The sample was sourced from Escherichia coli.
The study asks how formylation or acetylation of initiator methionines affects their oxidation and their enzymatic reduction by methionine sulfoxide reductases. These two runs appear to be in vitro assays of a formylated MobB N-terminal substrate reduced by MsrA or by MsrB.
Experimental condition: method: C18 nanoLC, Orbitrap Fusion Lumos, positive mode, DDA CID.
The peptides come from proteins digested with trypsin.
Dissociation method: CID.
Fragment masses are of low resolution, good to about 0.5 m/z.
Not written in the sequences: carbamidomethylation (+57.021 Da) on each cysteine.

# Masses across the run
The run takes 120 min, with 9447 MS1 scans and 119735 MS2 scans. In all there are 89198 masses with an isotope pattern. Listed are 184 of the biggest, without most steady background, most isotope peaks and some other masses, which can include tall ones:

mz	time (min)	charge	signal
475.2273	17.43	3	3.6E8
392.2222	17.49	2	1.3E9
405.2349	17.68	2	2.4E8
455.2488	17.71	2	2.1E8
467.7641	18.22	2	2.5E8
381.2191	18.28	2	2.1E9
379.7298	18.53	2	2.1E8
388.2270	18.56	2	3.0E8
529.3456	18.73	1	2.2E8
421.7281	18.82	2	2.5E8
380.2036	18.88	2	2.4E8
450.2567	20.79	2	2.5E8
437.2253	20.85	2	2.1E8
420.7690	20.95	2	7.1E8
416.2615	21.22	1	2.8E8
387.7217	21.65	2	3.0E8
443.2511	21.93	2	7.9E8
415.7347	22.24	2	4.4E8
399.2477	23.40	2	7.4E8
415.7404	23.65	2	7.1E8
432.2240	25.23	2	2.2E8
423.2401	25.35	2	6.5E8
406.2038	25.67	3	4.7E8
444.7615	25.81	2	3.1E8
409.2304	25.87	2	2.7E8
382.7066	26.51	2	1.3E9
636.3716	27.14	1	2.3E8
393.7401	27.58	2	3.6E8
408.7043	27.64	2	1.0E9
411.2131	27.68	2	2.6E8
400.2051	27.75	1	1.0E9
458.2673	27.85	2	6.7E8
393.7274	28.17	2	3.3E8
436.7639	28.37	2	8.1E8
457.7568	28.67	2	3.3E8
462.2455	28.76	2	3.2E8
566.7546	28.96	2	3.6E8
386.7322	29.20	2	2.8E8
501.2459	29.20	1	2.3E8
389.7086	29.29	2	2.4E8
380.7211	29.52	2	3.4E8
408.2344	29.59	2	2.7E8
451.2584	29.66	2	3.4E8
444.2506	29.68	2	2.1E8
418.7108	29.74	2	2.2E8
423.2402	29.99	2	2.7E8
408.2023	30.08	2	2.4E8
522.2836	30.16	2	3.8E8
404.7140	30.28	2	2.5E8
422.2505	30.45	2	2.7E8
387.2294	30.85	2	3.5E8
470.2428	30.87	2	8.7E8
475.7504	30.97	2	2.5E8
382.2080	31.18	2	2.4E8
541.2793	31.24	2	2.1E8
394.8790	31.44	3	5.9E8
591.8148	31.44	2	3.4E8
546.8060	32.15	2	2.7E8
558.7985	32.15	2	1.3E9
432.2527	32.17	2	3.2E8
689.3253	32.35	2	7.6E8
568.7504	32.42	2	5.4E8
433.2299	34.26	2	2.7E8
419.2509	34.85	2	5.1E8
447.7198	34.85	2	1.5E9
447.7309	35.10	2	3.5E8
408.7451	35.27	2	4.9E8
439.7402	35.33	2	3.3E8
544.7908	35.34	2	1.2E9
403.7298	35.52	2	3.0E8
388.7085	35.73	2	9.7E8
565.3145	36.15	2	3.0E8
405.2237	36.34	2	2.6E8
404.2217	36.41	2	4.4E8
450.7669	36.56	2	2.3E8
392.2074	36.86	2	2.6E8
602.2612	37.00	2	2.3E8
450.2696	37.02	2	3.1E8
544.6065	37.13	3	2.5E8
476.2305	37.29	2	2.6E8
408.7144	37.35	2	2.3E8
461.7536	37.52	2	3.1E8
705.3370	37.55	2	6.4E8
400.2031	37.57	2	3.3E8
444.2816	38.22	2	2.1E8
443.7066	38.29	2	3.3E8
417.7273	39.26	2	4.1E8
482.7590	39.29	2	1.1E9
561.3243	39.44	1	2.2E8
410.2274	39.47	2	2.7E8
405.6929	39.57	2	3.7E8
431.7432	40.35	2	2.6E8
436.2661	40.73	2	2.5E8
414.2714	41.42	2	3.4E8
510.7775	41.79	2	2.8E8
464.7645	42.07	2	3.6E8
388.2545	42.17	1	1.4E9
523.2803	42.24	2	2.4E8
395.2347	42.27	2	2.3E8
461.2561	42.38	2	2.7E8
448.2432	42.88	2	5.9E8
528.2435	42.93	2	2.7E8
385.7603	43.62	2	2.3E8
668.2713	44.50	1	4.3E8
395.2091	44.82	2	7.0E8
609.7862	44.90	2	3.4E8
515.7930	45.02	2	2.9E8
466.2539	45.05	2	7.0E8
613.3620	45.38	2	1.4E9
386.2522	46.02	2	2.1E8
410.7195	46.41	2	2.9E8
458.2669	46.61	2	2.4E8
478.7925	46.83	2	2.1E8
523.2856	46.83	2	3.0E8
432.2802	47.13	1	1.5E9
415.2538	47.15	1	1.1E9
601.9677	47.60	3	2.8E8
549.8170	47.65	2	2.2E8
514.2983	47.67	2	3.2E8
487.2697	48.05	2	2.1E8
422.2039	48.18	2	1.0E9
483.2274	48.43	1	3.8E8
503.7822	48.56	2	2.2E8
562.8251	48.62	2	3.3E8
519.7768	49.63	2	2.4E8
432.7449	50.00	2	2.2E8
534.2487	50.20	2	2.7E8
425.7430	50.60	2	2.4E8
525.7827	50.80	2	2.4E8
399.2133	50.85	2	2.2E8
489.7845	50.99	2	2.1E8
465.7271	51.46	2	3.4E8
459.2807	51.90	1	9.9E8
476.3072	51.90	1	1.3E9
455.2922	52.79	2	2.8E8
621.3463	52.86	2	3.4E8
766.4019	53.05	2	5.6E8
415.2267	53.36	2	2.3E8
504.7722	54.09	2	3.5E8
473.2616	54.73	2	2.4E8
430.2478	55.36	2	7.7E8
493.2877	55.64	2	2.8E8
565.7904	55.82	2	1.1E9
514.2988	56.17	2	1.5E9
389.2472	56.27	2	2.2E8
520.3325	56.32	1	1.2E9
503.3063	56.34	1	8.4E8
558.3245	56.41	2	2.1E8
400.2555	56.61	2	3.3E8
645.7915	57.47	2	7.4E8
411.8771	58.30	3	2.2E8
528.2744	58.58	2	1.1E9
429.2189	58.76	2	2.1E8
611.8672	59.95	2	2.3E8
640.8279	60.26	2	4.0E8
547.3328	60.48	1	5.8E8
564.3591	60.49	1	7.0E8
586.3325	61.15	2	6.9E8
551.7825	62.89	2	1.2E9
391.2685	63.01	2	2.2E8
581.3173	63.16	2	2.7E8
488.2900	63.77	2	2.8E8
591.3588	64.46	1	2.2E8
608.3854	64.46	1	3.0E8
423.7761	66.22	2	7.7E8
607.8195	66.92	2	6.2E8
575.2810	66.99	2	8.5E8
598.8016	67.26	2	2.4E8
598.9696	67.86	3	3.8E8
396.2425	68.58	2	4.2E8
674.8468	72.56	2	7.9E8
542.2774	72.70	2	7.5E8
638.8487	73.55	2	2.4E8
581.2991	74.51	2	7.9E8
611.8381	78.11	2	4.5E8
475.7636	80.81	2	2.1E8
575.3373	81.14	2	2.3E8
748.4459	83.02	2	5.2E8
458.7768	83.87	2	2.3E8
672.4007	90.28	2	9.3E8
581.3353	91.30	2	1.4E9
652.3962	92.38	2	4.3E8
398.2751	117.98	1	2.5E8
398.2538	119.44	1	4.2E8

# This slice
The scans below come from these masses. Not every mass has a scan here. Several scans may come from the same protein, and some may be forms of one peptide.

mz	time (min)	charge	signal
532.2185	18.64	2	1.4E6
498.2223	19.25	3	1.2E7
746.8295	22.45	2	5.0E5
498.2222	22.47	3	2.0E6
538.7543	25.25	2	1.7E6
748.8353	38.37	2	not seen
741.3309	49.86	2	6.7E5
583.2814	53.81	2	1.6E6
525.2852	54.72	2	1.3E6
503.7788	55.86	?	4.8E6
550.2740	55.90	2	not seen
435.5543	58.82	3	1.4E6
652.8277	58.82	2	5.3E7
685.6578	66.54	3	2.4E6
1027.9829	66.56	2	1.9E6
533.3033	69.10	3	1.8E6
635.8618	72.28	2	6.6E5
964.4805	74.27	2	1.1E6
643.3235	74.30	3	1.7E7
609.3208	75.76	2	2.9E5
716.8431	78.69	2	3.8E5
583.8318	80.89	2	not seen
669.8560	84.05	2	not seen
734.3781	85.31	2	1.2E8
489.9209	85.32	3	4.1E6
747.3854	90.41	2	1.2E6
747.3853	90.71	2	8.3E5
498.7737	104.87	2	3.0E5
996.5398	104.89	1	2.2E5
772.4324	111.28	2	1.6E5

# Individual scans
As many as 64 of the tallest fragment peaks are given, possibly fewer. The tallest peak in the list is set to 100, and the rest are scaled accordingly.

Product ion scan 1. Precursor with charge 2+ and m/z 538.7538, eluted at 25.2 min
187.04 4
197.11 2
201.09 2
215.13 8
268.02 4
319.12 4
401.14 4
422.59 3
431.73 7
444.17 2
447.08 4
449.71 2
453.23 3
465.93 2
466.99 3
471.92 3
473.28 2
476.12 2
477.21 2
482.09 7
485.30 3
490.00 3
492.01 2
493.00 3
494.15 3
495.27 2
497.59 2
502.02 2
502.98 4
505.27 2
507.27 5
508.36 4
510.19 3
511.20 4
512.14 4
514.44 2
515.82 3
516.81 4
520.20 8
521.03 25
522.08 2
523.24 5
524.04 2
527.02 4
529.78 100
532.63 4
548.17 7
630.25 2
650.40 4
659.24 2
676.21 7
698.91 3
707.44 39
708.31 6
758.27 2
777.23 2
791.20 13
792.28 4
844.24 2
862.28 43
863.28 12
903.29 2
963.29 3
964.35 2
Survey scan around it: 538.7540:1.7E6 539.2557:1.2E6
Fragment matches: [(319.12, "y(2)"), (447.08, "y(3)"), (548.17, "y(4)"), (676.21, "y(5)"), (791.20, "y(6)"), (862.28, "y(7)"), (963.29, "y(8)"), (482.09, "y(8)^2"), (215.13, "b(2)"), (401.14, "b(4)"), (630.25, "b(6)"), (758.27, "b(7)"), (659.24, "y(5)-NH3"), (844.24, "y(7)-H2O"), (197.11, "b(2)-H2O"), (268.02, "b(3)-H2O"), (511.20, "b(5)-H2O"), (903.29, "b(8)-H2O"), (187.04, "a(2)"), (529.78, "parent-H2O^2"), (792.28, "y(6) isotope"), (863.28, "y(7) isotope"), (964.35, "y(8) isotope")]
ID: LTADQTQYH
Confidence in the match: very strong

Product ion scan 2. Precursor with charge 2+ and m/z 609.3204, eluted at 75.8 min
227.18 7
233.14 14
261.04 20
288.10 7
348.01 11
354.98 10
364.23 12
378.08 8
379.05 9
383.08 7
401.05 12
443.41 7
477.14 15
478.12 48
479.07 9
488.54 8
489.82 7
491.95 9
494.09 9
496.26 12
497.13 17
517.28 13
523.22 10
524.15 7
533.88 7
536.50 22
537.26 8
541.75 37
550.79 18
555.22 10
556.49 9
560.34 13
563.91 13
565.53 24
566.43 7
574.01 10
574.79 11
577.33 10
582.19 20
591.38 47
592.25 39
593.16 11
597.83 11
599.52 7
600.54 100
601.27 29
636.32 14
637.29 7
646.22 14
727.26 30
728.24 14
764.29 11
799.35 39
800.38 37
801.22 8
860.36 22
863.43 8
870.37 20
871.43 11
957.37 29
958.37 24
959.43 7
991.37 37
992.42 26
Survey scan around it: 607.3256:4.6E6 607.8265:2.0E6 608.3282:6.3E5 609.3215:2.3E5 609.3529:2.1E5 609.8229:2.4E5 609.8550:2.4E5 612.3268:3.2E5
Fragment matches: [(288.10, "y(2)"), (799.35, "y(6)"), (870.37, "y(7)"), (957.37, "y(8)"), (261.04, "b(2)"), (348.01, "b(3)"), (401.05, "b(4)-H2O"), (233.14, "a(2)"), (600.54, "parent-H2O^2"), (871.43, "y(7) isotope")]
ID: M[Oxidation]LSAPVWEIR
Confidence in the match: strong

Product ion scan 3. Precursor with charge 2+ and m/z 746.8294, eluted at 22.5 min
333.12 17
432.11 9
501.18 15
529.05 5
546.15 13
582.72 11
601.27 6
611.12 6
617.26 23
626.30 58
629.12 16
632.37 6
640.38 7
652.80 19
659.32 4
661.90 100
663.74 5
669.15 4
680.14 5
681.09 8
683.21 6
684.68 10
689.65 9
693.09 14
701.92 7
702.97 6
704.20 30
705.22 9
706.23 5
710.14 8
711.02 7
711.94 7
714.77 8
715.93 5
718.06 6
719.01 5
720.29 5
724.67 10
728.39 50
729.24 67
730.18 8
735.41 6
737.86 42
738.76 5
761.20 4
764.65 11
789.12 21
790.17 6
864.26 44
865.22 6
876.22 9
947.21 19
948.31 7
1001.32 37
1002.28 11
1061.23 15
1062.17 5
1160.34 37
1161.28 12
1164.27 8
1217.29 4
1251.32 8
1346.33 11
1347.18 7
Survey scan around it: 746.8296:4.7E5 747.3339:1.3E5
Fragment matches: [(333.12, "y(3)"), (432.11, "y(4)"), (546.15, "y(5)"), (617.26, "y(6)"), (704.20, "y(7)"), (864.26, "y(8)"), (1001.32, "y(9)"), (501.18, "y(9)^2"), (1164.27, "y(10)"), (582.72, "y(10)^2"), (1251.32, "y(11)"), (626.30, "y(11)^2"), (661.90, "y(12)^2"), (629.12, "b(6)"), (789.12, "b(7)"), (876.22, "b(8)"), (947.21, "b(9)"), (1061.23, "b(10)"), (1160.34, "b(11)"), (1217.29, "b(12)"), (1346.33, "b(13)"), (529.05, "y(5)-NH3"), (652.80, "y(12)-H2O^2"), (611.12, "b(6)-H2O"), (601.27, "a(6)"), (761.20, "a(7)"), (737.86, "parent-H2O^2"), (705.22, "y(7) isotope"), (790.17, "b(7) isotope"), (865.22, "y(8) isotope"), (948.31, "b(9) isotope"), (1002.28, "y(9) isotope"), (1062.17, "b(10) isotope"), (1161.28, "b(11) isotope"), (1347.18, "b(13) isotope")]
ID: GIASM[Dioxidation]HCSANVGEK
Confidence in the match: strong

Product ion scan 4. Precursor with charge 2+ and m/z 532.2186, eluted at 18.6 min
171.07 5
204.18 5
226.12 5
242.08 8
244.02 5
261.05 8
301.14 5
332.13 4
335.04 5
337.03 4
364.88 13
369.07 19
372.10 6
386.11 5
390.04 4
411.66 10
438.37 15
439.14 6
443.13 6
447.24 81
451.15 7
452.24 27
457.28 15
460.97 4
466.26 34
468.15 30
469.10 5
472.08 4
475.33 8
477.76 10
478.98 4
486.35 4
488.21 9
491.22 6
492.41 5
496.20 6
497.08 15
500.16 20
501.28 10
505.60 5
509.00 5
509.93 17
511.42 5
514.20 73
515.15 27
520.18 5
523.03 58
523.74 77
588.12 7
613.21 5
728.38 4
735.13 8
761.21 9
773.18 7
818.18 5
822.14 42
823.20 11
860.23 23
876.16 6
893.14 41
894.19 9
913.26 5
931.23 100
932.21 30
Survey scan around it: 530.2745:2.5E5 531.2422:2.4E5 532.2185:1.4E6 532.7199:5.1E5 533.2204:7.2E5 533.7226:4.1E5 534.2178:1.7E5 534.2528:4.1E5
Against scan 3, the neutral mass is about 429.22 Da lighter. Shifted by that mass, divided by the ion's charge: scan 3's y(10) to 735.13 (y(6) here), y(11) to 822.14 (y(7) here), y(11)^2 to 411.66 (y(7)^2 here), y(12)^2 to 447.24 (y(8)^2 here).
Fragment matches: [(451.15, "y(4)"), (588.12, "y(5)"), (735.13, "y(6)"), (822.14, "y(7)"), (411.66, "y(7)^2"), (893.14, "y(8)"), (447.24, "y(8)^2"), (171.07, "b(2)"), (242.08, "b(3)"), (613.21, "b(6)"), (773.18, "b(7)"), (860.23, "b(8)"), (931.23, "b(9)"), (466.26, "b(9)^2"), (876.16, "y(8)-NH3"), (913.26, "b(9)-H2O"), (301.14, "a(4)"), (523.03, "parent-H2O^2"), (823.20, "y(7) isotope"), (894.19, "y(8) isotope"), (932.21, "b(9) isotope")]
ID: GIASM[Oxidation]HCSAN
Confidence in the match: very strong

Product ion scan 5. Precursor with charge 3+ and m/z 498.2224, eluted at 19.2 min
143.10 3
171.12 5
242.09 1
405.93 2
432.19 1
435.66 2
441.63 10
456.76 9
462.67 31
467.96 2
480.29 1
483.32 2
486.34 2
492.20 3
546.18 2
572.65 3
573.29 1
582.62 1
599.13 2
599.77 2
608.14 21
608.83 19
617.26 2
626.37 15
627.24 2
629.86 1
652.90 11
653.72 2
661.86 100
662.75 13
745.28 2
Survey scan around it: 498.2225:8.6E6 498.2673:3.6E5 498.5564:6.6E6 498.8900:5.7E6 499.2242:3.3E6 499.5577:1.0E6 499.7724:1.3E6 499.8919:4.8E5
Relative to scan 4, the neutral mass is about 429.22 Da heavier. Recurring here: that scan's b(2). Moved by the same mass, divided by the ion's charge: scan 4's y(7)^2 to 626.37 (y(11)^2 here), y(8)^2 to 661.86 (y(12)^2 here).
Fragment matches: [(626.37, "y(11)^2"), (661.86, "y(12)^2"), (441.63, "y(12)^3"), (171.12, "b(2)"), (652.90, "y(12)-H2O^2"), (143.10, "a(2)"), (492.20, "parent-H2O^3")]
ID: GIASM[Oxidation]H[Oxidation]CSANVGEK
Confidence in the match: moderate

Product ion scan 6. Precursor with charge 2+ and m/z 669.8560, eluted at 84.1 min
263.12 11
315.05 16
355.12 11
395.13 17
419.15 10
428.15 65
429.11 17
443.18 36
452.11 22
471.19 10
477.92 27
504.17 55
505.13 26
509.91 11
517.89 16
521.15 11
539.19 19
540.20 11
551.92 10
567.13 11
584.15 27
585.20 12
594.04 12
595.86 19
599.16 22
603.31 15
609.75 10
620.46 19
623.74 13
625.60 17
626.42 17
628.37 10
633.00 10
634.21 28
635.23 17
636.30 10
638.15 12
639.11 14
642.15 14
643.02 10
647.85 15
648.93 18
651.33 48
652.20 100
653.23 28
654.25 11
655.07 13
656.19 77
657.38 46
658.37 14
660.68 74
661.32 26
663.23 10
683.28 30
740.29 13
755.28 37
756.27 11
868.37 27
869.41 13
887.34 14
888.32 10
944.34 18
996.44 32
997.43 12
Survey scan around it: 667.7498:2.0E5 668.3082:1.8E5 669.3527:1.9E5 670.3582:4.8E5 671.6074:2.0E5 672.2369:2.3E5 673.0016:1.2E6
Fragment matches: [(395.13, "y(3)"), (452.11, "y(4)"), (599.16, "y(5)"), (656.19, "y(6)"), (755.28, "y(7)"), (868.37, "y(8)"), (996.44, "y(9)"), (471.19, "b(5)"), (584.15, "b(6)"), (683.28, "b(7)"), (740.29, "b(8)"), (887.34, "b(9)"), (944.34, "b(10)"), (567.13, "b(6)-NH3"), (315.05, "a(4)"), (660.68, "parent-H2O^2"), (585.20, "b(6) isotope"), (756.27, "y(7) isotope"), (869.41, "y(8) isotope"), (888.32, "b(9) isotope"), (997.43, "y(9) isotope")]
ID: GDAVQLVGFGTFK
Confidence in the match: very strong

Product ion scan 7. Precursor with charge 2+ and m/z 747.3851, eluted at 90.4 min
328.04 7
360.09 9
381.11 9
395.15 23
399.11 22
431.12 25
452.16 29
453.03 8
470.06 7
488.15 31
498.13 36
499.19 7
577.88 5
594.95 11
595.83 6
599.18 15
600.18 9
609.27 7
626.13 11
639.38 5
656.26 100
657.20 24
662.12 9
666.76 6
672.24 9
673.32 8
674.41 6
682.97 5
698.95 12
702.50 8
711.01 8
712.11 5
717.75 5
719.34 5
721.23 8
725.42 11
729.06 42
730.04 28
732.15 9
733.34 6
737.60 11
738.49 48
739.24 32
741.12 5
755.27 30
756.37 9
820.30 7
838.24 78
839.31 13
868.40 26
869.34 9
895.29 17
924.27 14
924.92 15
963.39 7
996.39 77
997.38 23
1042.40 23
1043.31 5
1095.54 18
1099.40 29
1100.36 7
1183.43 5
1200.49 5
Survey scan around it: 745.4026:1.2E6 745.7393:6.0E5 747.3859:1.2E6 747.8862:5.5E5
Relative to scan 6, the neutral mass is about 155.06 Da heavier. Shared peaks include scan 6's y(3), y(4), y(5), y(6), y(7), y(8) and y(9). Moved by the same mass: that scan's b(5) to 626.13 (b(6) here), b(6) to 739.24 (b(7) here), b(7) to 838.24 (b(8) here), b(8) to 895.29 (b(9) here), b(9) to 1042.40 (b(10) here).
Fragment matches: [(395.15, "y(3)"), (452.16, "y(4)"), (599.18, "y(5)"), (656.26, "y(6)"), (755.27, "y(7)"), (868.40, "y(8)"), (996.39, "y(9)"), (1095.54, "y(10)"), (328.04, "b(3)"), (399.11, "b(4)"), (498.13, "b(5)"), (626.13, "b(6)"), (739.24, "b(7)"), (838.24, "b(8)"), (895.29, "b(9)"), (1042.40, "b(10)"), (1099.40, "b(11)"), (1200.49, "b(12)"), (381.11, "b(4)-H2O"), (609.27, "b(6)-NH3"), (721.23, "b(7)-H2O"), (820.30, "b(8)-H2O"), (1183.43, "b(12)-NH3"), (470.06, "a(5)"), (738.49, "parent-H2O^2"), (453.03, "y(4) isotope"), (499.19, "b(5) isotope"), (657.20, "y(6) isotope"), (756.37, "y(7) isotope"), (839.31, "b(8) isotope"), (869.34, "y(8) isotope"), (997.38, "y(9) isotope"), (1043.31, "b(10) isotope"), (1100.36, "b(11) isotope")]
ID: [Delta:H(2)C(2)]-EGDAVQLVGFGTFK
Confidence in the match: strong

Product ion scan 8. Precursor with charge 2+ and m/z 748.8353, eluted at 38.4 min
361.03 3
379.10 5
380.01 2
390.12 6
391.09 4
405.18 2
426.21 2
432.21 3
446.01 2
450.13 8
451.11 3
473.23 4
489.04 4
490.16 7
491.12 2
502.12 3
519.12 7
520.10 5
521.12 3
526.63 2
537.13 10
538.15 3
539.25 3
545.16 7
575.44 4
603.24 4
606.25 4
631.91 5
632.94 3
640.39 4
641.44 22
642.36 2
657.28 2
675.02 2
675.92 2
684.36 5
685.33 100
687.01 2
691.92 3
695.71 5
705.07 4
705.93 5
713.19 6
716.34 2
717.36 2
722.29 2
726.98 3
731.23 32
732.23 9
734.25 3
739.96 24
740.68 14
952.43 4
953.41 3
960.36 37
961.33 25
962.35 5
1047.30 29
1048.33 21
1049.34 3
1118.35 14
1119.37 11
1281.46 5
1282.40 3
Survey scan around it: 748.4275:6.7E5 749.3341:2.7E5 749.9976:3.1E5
Fragment matches: [(606.25, "y(4)"), (734.25, "y(5)"), (960.36, "y(7)"), (1047.30, "y(8)"), (1118.35, "y(9)"), (1281.46, "y(10)"), (641.44, "y(10)^2"), (379.10, "b(3)"), (450.13, "b(4)"), (537.13, "b(5)"), (716.34, "y(5)-H2O"), (361.03, "b(3)-H2O"), (519.12, "b(5)-H2O"), (739.96, "parent-H2O^2"), (740.68, "parent-NH3^2"), (451.11, "b(4) isotope"), (538.15, "b(5) isotope"), (961.33, "y(7) isotope"), (1048.33, "y(8) isotope"), (1119.37, "y(9) isotope"), (1282.40, "y(10) isotope")]
ID: NTYASPEQW[Oxidation]QEK
Confidence in the match: weak

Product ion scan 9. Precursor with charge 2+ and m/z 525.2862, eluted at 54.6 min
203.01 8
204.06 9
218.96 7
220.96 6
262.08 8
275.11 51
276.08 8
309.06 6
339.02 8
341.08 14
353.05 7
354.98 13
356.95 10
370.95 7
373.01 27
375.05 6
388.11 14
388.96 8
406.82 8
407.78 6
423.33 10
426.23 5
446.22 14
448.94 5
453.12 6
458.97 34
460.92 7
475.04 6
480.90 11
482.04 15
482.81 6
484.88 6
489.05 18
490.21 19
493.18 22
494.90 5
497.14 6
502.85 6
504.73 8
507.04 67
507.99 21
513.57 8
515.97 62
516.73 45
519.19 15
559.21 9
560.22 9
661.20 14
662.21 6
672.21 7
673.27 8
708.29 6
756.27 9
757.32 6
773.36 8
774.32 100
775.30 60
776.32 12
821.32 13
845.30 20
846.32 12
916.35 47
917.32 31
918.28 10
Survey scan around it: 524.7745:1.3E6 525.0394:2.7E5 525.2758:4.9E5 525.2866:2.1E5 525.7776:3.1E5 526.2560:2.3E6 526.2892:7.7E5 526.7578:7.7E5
Fragment matches: [(262.08, "y(2)"), (375.05, "y(3)"), (446.22, "y(4)"), (559.21, "y(5)"), (773.36, "y(7)"), (515.97, "parent-H2O^2")]
ID: M[Oxidation]ETLIAISR
Confidence in the match: strong

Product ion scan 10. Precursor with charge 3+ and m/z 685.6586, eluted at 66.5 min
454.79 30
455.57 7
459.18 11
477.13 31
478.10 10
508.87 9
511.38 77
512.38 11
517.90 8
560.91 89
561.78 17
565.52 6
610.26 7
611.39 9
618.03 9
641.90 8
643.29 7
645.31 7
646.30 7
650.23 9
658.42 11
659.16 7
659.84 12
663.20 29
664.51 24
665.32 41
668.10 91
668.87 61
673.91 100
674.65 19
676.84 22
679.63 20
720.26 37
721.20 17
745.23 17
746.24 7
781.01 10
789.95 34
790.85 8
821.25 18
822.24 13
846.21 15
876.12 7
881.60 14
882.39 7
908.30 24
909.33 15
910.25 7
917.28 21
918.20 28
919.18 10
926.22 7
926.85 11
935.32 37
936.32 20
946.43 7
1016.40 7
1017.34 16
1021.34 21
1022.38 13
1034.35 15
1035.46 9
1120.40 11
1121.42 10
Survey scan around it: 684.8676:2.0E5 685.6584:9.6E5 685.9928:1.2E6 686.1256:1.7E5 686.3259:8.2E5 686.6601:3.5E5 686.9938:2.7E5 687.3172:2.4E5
Fragment matches: [(477.13, "y(5)"), (663.20, "y(6)"), (720.26, "y(7)"), (821.25, "y(8)"), (935.32, "y(9)"), (1034.35, "y(10)"), (517.90, "y(10)^2"), (745.23, "b(8)"), (908.30, "b(9)"), (454.79, "b(9)^2"), (1021.34, "b(10)"), (511.38, "b(10)^2"), (1120.40, "b(11)"), (560.91, "b(11)^2"), (668.10, "b(13)^2"), (789.95, "b(15)^2"), (926.85, "b(18)^2"), (1016.40, "y(10)-H2O"), (1017.34, "y(10)-NH3"), (659.16, "b(13)-H2O^2"), (917.28, "y(9)-H2O or b(18)-H2O^2"), (679.63, "parent-H2O^3"), (478.10, "y(5) isotope"), (721.20, "y(7) isotope"), (909.33, "b(9) isotope"), (936.32, "y(9) isotope"), (1022.38, "b(10) isotope"), (1035.46, "y(10) isotope"), (1121.42, "b(11) isotope")]
ID: M[Oxidation]QAAGAQAYLVNTGWN[Deamidated]GTGK
Confidence in the match: strong

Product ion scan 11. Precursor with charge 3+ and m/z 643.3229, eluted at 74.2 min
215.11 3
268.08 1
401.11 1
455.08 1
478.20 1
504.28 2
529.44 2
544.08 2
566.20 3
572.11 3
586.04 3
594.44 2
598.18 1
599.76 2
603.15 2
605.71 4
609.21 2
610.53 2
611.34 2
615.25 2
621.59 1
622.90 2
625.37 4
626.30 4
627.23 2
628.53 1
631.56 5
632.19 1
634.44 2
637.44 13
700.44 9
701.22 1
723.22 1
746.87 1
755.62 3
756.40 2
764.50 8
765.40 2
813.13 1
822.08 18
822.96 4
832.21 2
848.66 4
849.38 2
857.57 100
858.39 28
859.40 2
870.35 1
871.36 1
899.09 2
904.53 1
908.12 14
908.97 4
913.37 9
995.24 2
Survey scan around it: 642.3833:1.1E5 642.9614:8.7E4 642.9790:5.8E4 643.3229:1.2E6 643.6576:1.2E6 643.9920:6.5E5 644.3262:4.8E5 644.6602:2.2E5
Fragment matches: [(586.04, "y(10)^2"), (700.44, "y(12)^2"), (764.50, "y(13)^2"), (822.08, "y(14)^2"), (857.57, "y(15)^2"), (572.11, "y(15)^3"), (908.12, "y(16)^2"), (605.71, "y(16)^3"), (215.11, "b(2)"), (594.44, "b(10)-H2O^2"), (637.44, "parent-H2O^3")]
ID: LTADQTQYHFLSGFTAK
Confidence in the match: very strong

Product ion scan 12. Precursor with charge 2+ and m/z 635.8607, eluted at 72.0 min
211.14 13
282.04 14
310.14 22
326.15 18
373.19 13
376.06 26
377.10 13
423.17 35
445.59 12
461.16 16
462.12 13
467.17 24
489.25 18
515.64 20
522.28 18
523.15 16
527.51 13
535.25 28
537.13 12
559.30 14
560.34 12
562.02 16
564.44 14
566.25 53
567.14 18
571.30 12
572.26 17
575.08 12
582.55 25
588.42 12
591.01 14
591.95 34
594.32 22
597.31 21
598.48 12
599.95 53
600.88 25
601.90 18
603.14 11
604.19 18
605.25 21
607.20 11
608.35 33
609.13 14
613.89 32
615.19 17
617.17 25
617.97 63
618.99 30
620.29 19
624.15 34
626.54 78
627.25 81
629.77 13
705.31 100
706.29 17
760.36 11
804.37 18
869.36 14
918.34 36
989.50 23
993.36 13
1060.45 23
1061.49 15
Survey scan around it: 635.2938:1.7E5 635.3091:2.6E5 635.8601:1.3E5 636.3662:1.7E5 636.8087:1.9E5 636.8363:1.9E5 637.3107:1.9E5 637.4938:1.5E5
Fragment matches: [(537.13, "y(5)"), (608.35, "y(6)"), (705.31, "y(7)"), (804.37, "y(8)"), (918.34, "y(9)"), (989.50, "y(10)"), (1060.45, "y(11)"), (211.14, "b(2)"), (282.04, "b(3)"), (467.17, "b(5)"), (566.25, "b(6)"), (627.25, "parent-H2O^2"), (567.14, "b(6) isotope"), (706.29, "y(7) isotope"), (1061.49, "y(11) isotope")]
ID: [Delta:H(2)C(2)]-IAAANVPAFVSGK
Confidence in the match: strong

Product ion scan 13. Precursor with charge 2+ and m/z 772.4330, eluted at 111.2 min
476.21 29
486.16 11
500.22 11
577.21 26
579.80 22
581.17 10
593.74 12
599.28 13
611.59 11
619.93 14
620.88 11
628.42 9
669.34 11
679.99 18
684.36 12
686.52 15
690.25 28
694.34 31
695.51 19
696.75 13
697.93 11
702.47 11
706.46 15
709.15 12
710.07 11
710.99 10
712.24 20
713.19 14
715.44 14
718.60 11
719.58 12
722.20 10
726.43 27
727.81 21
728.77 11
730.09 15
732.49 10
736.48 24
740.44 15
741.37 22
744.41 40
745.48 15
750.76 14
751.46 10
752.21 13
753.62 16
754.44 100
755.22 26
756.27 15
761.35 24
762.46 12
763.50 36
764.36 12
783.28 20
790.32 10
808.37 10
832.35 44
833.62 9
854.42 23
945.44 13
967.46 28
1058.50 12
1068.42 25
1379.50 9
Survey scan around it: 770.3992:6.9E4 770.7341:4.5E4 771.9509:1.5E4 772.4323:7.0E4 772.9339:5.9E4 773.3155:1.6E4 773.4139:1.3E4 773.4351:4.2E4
Fragment matches: [(476.21, "y(4)"), (577.21, "y(5)"), (690.25, "y(6)"), (761.35, "y(7)"), (832.35, "y(8)"), (945.44, "y(9)"), (599.28, "b(6)"), (712.24, "b(7)"), (783.28, "b(8)"), (854.42, "b(9)"), (967.46, "b(10)"), (1068.42, "b(11)"), (581.17, "b(6)-H2O"), (694.34, "b(7)-H2O"), (763.50, "parent-H2O^2"), (762.46, "y(7) isotope")]
ID: [Delta:H(2)C(2)]-AALESTLAAITESLK
Confidence in the match: very weak

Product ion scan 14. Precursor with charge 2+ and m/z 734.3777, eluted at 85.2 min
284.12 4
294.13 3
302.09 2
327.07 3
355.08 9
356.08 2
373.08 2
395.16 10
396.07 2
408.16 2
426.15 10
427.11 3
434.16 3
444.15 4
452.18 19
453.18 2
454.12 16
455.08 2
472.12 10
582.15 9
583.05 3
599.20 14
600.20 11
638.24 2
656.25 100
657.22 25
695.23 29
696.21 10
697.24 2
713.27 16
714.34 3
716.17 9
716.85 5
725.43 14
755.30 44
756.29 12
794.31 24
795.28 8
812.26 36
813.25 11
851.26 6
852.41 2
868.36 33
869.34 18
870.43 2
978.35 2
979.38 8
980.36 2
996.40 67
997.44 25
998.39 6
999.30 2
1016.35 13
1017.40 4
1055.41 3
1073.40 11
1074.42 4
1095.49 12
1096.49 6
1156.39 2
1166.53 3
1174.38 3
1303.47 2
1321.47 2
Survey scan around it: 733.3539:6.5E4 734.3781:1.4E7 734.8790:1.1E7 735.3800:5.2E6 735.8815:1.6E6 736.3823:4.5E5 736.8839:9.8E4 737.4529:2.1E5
Against scan 7, this peptide measures about 26.01 Da lighter. Shared peaks include scan 7's y(3), y(4), y(5), y(6), y(7), y(8), y(9) and y(10). Shifted by that mass: scan 7's b(3) to 302.09, b(4) to 373.08, b(5) to 472.12, b(6) to 600.20, b(7) to 713.27.
Fragment matches: [(294.13, "y(2)"), (395.16, "y(3)"), (452.18, "y(4)"), (599.20, "y(5)"), (656.25, "y(6)"), (755.30, "y(7)"), (868.36, "y(8)"), (996.40, "y(9)"), (1095.49, "y(10)"), (1166.53, "y(11)"), (302.09, "b(3)"), (373.08, "b(4)"), (472.12, "b(5)"), (600.20, "b(6)"), (713.27, "b(7)"), (812.26, "b(8)"), (869.34, "b(9)"), (1016.35, "b(10)"), (1073.40, "b(11)"), (1174.38, "b(12)"), (434.16, "y(4)-H2O"), (638.24, "y(6)-H2O"), (978.35, "y(9)-H2O"), (979.38, "y(9)-NH3"), (284.12, "b(3)-H2O"), (355.08, "b(4)-H2O"), (454.12, "b(5)-H2O"), (695.23, "b(7)-H2O"), (794.31, "b(8)-H2O"), (1055.41, "b(11)-H2O"), (1156.39, "b(12)-H2O"), (1303.47, "b(13)-H2O"), (444.15, "a(5)"), (582.15, "b(6)-H2O or y(5)-NH3"), (725.43, "parent-H2O^2"), (356.08, "b(4)-H2O isotope"), (396.07, "y(3) isotope"), (453.18, "y(4) isotope"), (657.22, "y(6) isotope"), (714.34, "b(7) isotope"), (756.29, "y(7) isotope"), (813.25, "b(8) isotope"), (870.43, "b(9) isotope"), (980.36, "y(9)-NH3 isotope"), (997.44, "y(9) isotope"), (1017.40, "b(10) isotope"), (1074.42, "b(11) isotope"), (1096.49, "y(10) isotope")]
ID: EGDAVQLVGFGTFK
Confidence in the match: very strong

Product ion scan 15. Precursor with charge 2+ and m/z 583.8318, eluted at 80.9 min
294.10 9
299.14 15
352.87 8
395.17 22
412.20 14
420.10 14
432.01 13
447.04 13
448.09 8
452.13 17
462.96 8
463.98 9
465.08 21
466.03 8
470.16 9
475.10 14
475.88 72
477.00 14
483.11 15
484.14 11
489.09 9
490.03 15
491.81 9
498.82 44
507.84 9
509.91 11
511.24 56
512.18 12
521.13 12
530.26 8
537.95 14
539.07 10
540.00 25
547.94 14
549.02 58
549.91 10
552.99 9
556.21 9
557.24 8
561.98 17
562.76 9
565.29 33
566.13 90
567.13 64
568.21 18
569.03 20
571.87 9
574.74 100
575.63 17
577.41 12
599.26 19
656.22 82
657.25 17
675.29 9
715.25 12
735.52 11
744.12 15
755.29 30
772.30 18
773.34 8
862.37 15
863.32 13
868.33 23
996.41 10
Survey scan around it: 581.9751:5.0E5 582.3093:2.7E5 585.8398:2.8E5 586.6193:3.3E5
Compared with scan 6, this peptide measures about 172.05 Da lighter. Recurring here: that scan's y(4), y(5), y(6), y(7), y(8) and y(9). Shifted by that mass: scan 6's b(5) to 299.14 (b(3) here), b(6) to 412.20 (b(4) here), b(7) to 511.24 (b(5) here), b(9) to 715.25 (b(7) here), b(10) to 772.30 (b(8) here).
Fragment matches: [(294.10, "y(2)"), (452.13, "y(4)"), (599.26, "y(5)"), (656.22, "y(6)"), (755.29, "y(7)"), (868.33, "y(8)"), (996.41, "y(9)"), (498.82, "y(9)^2"), (299.14, "b(3)"), (412.20, "b(4)"), (511.24, "b(5)"), (715.25, "b(7)"), (772.30, "b(8)"), (395.17, "y(3) or b(4)-NH3"), (574.74, "parent-H2O^2"), (512.18, "b(5) isotope"), (657.25, "y(6) isotope"), (773.34, "b(8) isotope")]
ID: AVQLVGFGTFK
Confidence in the match: very strong

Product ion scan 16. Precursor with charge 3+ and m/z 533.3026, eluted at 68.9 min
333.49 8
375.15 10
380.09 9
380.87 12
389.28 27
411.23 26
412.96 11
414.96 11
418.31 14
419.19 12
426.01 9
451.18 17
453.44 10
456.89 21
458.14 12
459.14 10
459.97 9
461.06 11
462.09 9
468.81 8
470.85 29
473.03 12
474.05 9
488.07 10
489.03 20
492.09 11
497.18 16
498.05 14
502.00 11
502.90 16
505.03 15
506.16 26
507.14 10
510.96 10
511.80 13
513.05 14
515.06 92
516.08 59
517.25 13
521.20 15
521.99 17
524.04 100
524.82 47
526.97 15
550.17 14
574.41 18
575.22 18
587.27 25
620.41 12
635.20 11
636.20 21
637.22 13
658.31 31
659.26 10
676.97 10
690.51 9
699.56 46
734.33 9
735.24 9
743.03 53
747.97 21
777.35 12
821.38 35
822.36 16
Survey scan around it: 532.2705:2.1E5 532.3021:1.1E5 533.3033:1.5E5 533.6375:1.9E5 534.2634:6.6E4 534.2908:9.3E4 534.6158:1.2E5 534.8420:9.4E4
Fragment matches: [(458.14, "y(4)"), (587.27, "y(5)"), (658.31, "y(6)"), (821.38, "y(7)"), (411.23, "y(7)^2"), (574.41, "y(10)^2"), (699.56, "y(12)^2"), (743.03, "y(13)^2"), (451.18, "b(4)"), (777.35, "b(7)"), (389.28, "b(7)^2"), (470.85, "b(8)^2"), (506.16, "b(9)^2"), (620.41, "b(11)^2"), (676.97, "b(12)^2"), (659.26, "y(6) isotope"), (822.36, "y(7) isotope")]
ID: LSLHPTQYAEVLVK
Confidence in the match: very strong

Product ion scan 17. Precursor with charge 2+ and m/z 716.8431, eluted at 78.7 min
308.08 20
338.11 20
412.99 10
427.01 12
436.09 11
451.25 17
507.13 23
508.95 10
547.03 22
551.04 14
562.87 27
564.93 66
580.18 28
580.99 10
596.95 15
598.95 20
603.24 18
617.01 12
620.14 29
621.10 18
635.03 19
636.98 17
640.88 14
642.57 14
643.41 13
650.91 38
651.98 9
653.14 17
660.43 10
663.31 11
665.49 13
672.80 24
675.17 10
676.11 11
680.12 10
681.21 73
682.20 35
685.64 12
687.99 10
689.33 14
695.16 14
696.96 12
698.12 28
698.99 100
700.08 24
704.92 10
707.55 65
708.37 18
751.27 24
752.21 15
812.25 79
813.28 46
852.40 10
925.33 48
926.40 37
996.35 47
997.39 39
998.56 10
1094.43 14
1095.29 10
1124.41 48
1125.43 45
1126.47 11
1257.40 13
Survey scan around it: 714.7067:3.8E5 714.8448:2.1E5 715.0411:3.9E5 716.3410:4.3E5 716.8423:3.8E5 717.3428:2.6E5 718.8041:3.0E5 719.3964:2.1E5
Fragment matches: none made
ID: no reliable match

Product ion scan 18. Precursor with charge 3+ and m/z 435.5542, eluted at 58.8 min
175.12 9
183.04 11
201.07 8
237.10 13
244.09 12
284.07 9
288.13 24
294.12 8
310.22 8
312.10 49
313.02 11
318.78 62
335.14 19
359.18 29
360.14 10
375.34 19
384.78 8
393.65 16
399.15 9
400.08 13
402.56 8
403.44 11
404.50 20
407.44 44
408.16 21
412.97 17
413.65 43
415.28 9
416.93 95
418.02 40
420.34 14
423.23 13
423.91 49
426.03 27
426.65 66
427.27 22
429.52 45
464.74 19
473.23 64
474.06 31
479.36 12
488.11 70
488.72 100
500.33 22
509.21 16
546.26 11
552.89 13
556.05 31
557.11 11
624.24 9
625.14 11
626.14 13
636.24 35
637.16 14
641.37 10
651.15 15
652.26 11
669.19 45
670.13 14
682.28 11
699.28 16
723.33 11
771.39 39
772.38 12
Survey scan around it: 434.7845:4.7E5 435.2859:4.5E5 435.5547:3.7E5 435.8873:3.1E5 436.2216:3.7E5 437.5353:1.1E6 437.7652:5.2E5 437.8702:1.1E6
Fragment matches: [(175.12, "y(1)"), (288.13, "y(2)"), (359.18, "y(3)"), (473.23, "y(4)"), (636.24, "y(5)"), (318.78, "y(5)^2"), (375.34, "y(6)^2"), (488.72, "y(8)^2"), (552.89, "y(9)^2"), (201.07, "b(2)"), (669.19, "b(6)"), (335.14, "b(6)^2"), (416.93, "b(7)^2"), (509.21, "b(9)^2"), (183.04, "b(2)-H2O"), (312.10, "b(3)-H2O"), (399.15, "a(4)"), (429.52, "parent-H2O^3"), (360.14, "y(3) isotope"), (637.16, "y(5) isotope"), (670.13, "b(6) isotope")]
ID: EAEPEIYNAIR
Confidence in the match: very strong

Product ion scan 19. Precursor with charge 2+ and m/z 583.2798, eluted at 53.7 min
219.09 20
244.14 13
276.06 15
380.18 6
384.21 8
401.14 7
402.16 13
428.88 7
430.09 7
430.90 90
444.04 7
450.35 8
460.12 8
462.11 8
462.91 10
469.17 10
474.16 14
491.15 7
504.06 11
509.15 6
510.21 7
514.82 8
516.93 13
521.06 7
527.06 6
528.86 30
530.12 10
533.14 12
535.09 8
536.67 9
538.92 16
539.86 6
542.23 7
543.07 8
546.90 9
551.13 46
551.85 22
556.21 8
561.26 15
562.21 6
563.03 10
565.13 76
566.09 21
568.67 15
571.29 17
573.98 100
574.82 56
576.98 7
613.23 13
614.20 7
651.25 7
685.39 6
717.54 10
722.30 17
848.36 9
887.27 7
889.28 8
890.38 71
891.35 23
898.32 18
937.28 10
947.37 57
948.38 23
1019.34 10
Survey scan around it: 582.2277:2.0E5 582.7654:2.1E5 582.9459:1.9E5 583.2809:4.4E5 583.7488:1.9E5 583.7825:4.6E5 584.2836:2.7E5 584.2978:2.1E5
Fragment matches: [(460.12, "y(4)"), (722.30, "y(6)"), (890.38, "y(8)"), (947.37, "y(9)"), (474.16, "y(9)^2"), (219.09, "b(2)"), (444.04, "b(5)"), (1019.34, "b(10)"), (276.06, "b(3) or y(2)"), (573.98, "parent-H2O^2"), (891.35, "y(8) isotope"), (948.38, "y(9) isotope")]
ID: M[Oxidation]AGPAFDALEK
Confidence in the match: very strong

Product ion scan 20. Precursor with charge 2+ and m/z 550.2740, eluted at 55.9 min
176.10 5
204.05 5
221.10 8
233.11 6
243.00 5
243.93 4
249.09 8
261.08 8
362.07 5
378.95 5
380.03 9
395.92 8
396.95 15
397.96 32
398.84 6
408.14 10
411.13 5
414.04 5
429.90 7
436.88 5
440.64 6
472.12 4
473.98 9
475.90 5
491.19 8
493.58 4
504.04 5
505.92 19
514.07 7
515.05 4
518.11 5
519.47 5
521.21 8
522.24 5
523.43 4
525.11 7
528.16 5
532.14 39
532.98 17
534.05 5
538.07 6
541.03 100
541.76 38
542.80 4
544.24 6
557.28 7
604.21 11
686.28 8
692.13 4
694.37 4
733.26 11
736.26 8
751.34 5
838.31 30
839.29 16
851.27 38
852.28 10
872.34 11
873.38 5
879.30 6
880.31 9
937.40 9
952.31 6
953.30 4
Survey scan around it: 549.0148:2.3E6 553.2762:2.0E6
Fragment matches: [(204.05, "y(2)"), (408.14, "y(4)"), (521.21, "y(5)"), (261.08, "y(5)^2"), (736.26, "y(7)"), (851.27, "y(8)"), (952.31, "y(9)"), (249.09, "b(2)"), (953.30, "b(9)"), (604.21, "y(6)-H2O"), (879.30, "b(8)-NH3"), (221.10, "a(2)"), (541.03, "parent-H2O^2"), (852.28, "y(8) isotope")]
ID: FTDNTLGFGK
Confidence in the match: very strong

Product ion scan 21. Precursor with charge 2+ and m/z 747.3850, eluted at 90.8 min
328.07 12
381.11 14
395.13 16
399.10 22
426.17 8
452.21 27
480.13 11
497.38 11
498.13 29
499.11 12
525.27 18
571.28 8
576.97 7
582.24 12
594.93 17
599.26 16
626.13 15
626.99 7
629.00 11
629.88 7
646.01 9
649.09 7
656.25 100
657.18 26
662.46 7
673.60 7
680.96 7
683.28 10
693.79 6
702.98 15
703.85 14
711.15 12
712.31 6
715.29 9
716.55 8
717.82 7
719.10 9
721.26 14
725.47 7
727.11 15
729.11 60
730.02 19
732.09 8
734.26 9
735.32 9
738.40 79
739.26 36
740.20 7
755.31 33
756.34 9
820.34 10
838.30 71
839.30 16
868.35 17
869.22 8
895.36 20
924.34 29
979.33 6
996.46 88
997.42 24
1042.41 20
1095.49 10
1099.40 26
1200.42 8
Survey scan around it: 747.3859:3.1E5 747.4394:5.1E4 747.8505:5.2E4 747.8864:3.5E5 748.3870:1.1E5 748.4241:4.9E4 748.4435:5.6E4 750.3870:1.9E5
Same precursor as scan 7 and at about the same time. Recurring here: scan 7's y(3), y(4), y(5), y(6), y(7), y(8), y(9) and y(10).
Fragment matches: [(395.13, "y(3)"), (452.21, "y(4)"), (599.26, "y(5)"), (656.25, "y(6)"), (755.31, "y(7)"), (868.35, "y(8)"), (996.46, "y(9)"), (1095.49, "y(10)"), (328.07, "b(3)"), (399.10, "b(4)"), (498.13, "b(5)"), (626.13, "b(6)"), (838.30, "b(8)"), (895.36, "b(9)"), (1042.41, "b(10)"), (1099.40, "b(11)"), (1200.42, "b(12)"), (582.24, "y(5)-NH3"), (381.11, "b(4)-H2O"), (480.13, "b(5)-H2O"), (721.26, "b(7)-H2O"), (820.34, "b(8)-H2O"), (738.40, "parent-H2O^2"), (499.11, "b(5) isotope"), (626.99, "b(6) isotope"), (657.18, "y(6) isotope"), (756.34, "y(7) isotope"), (839.30, "b(8) isotope"), (869.22, "y(8) isotope"), (997.42, "y(9) isotope")]
ID: [Delta:H(2)C(2)]-EGDAVQLVGFGTFK
Confidence in the match: strong

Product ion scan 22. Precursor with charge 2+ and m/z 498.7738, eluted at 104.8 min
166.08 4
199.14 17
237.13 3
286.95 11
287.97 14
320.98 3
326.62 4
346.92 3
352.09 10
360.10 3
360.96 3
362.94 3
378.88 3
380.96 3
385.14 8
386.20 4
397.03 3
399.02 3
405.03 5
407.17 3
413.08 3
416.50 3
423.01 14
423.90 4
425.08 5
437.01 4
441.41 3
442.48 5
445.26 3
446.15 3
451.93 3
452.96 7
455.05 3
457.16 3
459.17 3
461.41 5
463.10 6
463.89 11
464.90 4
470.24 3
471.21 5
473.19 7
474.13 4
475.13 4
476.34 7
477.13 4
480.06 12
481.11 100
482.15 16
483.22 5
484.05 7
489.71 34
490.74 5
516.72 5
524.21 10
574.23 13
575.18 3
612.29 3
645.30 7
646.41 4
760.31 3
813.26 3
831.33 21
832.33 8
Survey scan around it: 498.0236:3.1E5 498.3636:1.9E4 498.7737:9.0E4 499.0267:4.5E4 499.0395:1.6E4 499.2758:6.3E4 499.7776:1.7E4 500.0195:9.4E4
Fragment matches: [(166.08, "y(1)"), (352.09, "y(3)"), (423.01, "y(4)"), (524.21, "y(5)"), (360.10, "b(3)"), (473.19, "b(4)"), (574.23, "b(5)"), (645.30, "b(6)"), (760.31, "b(7)"), (831.33, "b(8)"), (405.03, "y(4)-H2O"), (813.26, "b(8)-H2O"), (445.26, "a(4)"), (489.71, "parent-H2O^2"), (423.90, "y(4) isotope"), (575.18, "b(5) isotope"), (646.41, "b(6) isotope"), (832.33, "b(8) isotope")]
ID: VIFLTADAF
Confidence in the match: very strong

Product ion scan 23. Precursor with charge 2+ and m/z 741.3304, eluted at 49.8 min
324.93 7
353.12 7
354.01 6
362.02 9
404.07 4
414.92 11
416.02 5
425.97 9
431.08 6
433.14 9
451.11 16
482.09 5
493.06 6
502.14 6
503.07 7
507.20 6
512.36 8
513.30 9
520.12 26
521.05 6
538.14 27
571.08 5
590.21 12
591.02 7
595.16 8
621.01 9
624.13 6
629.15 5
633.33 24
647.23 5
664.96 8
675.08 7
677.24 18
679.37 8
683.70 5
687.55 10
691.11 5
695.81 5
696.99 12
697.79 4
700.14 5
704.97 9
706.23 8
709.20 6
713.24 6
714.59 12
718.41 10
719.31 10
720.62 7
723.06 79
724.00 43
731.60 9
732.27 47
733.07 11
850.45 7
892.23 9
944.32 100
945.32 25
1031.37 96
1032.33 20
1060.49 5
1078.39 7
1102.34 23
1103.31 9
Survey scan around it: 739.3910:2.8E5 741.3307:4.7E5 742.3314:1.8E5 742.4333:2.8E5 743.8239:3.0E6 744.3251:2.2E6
Fragment matches: [(404.07, "y(3)"), (590.21, "y(4)"), (718.41, "y(5)"), (944.32, "y(7)"), (1031.37, "y(8)"), (1102.34, "y(9)"), (633.33, "y(10)^2"), (683.70, "y(11)^2"), (451.11, "b(4)"), (538.14, "b(5)"), (892.23, "b(8)"), (1078.39, "b(9)"), (362.02, "b(3)-H2O"), (433.14, "b(4)-H2O"), (520.12, "b(5)-H2O"), (1060.49, "b(9)-H2O"), (732.27, "parent-H2O^2"), (945.32, "y(7) isotope"), (1032.33, "y(8) isotope"), (1103.31, "y(9) isotope")]
ID: N[Deamidated]TYASPEQWQEK
Confidence in the match: very strong

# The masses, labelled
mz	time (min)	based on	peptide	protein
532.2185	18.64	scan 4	GIASM[Oxidation]HCSAN	pckA
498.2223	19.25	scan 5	GIASM[Oxidation]H[Oxidation]CSANVGEK (uncertain)	pckA, if the peptide is right
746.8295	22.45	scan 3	GIASM[Dioxidation]HCSANVGEK	pckA
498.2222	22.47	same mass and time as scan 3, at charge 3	GIASM[Dioxidation]HCSANVGEK	pckA
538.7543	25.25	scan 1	LTADQTQYH	pckA
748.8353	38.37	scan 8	NTYASPEQW[Oxidation]QEK (uncertain)	pckA, if the peptide is right
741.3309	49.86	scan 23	N[Deamidated]TYASPEQWQEK	pckA
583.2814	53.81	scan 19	M[Oxidation]AGPAFDALEK	ytfQ
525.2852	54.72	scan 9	M[Oxidation]ETLIAISR	yhbP
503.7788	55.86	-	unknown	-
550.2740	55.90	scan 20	FTDNTLGFGK	yhbP
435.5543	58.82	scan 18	EAEPEIYNAIR	pckA
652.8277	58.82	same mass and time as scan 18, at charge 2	EAEPEIYNAIR	pckA
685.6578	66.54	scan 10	M[Oxidation]QAAGAQAYLVNTGWN[Deamidated]GTGK	pckA
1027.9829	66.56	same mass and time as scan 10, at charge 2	M[Oxidation]QAAGAQAYLVNTGWN[Deamidated]GTGK	pckA
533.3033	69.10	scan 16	LSLHPTQYAEVLVK	pckA
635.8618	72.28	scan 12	[Delta:H(2)C(2)]-IAAANVPAFVSGK	hupA
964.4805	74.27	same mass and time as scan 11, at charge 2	LTADQTQYHFLSGFTAK	pckA
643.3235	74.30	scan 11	LTADQTQYHFLSGFTAK	pckA
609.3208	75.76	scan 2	M[Oxidation]LSAPVWEIR	yhbP
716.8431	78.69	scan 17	unknown	-
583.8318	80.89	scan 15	AVQLVGFGTFK	hupA
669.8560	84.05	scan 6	GDAVQLVGFGTFK	hupA
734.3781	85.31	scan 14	EGDAVQLVGFGTFK	hupA
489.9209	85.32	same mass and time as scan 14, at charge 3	EGDAVQLVGFGTFK	hupA
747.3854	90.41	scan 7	[Delta:H(2)C(2)]-EGDAVQLVGFGTFK	hupA
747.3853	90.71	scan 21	[Delta:H(2)C(2)]-EGDAVQLVGFGTFK	hupA
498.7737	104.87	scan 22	VIFLTADAF	pckA
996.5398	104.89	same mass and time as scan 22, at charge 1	VIFLTADAF	pckA
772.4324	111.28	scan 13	[Delta:H(2)C(2)]-AALESTLAAITESLK (only a guess)	hupA, if the peptide is right

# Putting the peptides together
- Scans 1, 3, 4, 10, 11, 16, 18, 22 and 23: 9 peptides of Phosphoenolpyruvate carboxykinase (ATP) (pckA, P22259). These scans cover residues 227-240, 295-305, 357-365, 374-390, 414-427, 429-448 and 498-509 of its 540 residues. Scans 5 and 8 may belong here too.
- Scans 2, 9 and 20: 3 peptides of UPF0306 protein YhbP (yhbP, P67762). These scans cover residues 1-9, 110-119 and 125-134 of its 147 residues.
- Scans 6, 7, 12, 14, 15 and 21: 4 peptides of DNA-binding protein HU-alpha (hupA, P0ACF2). These scans cover residues 38-51 and 71-83 of its 90 residues. Scan 13 may belong here too.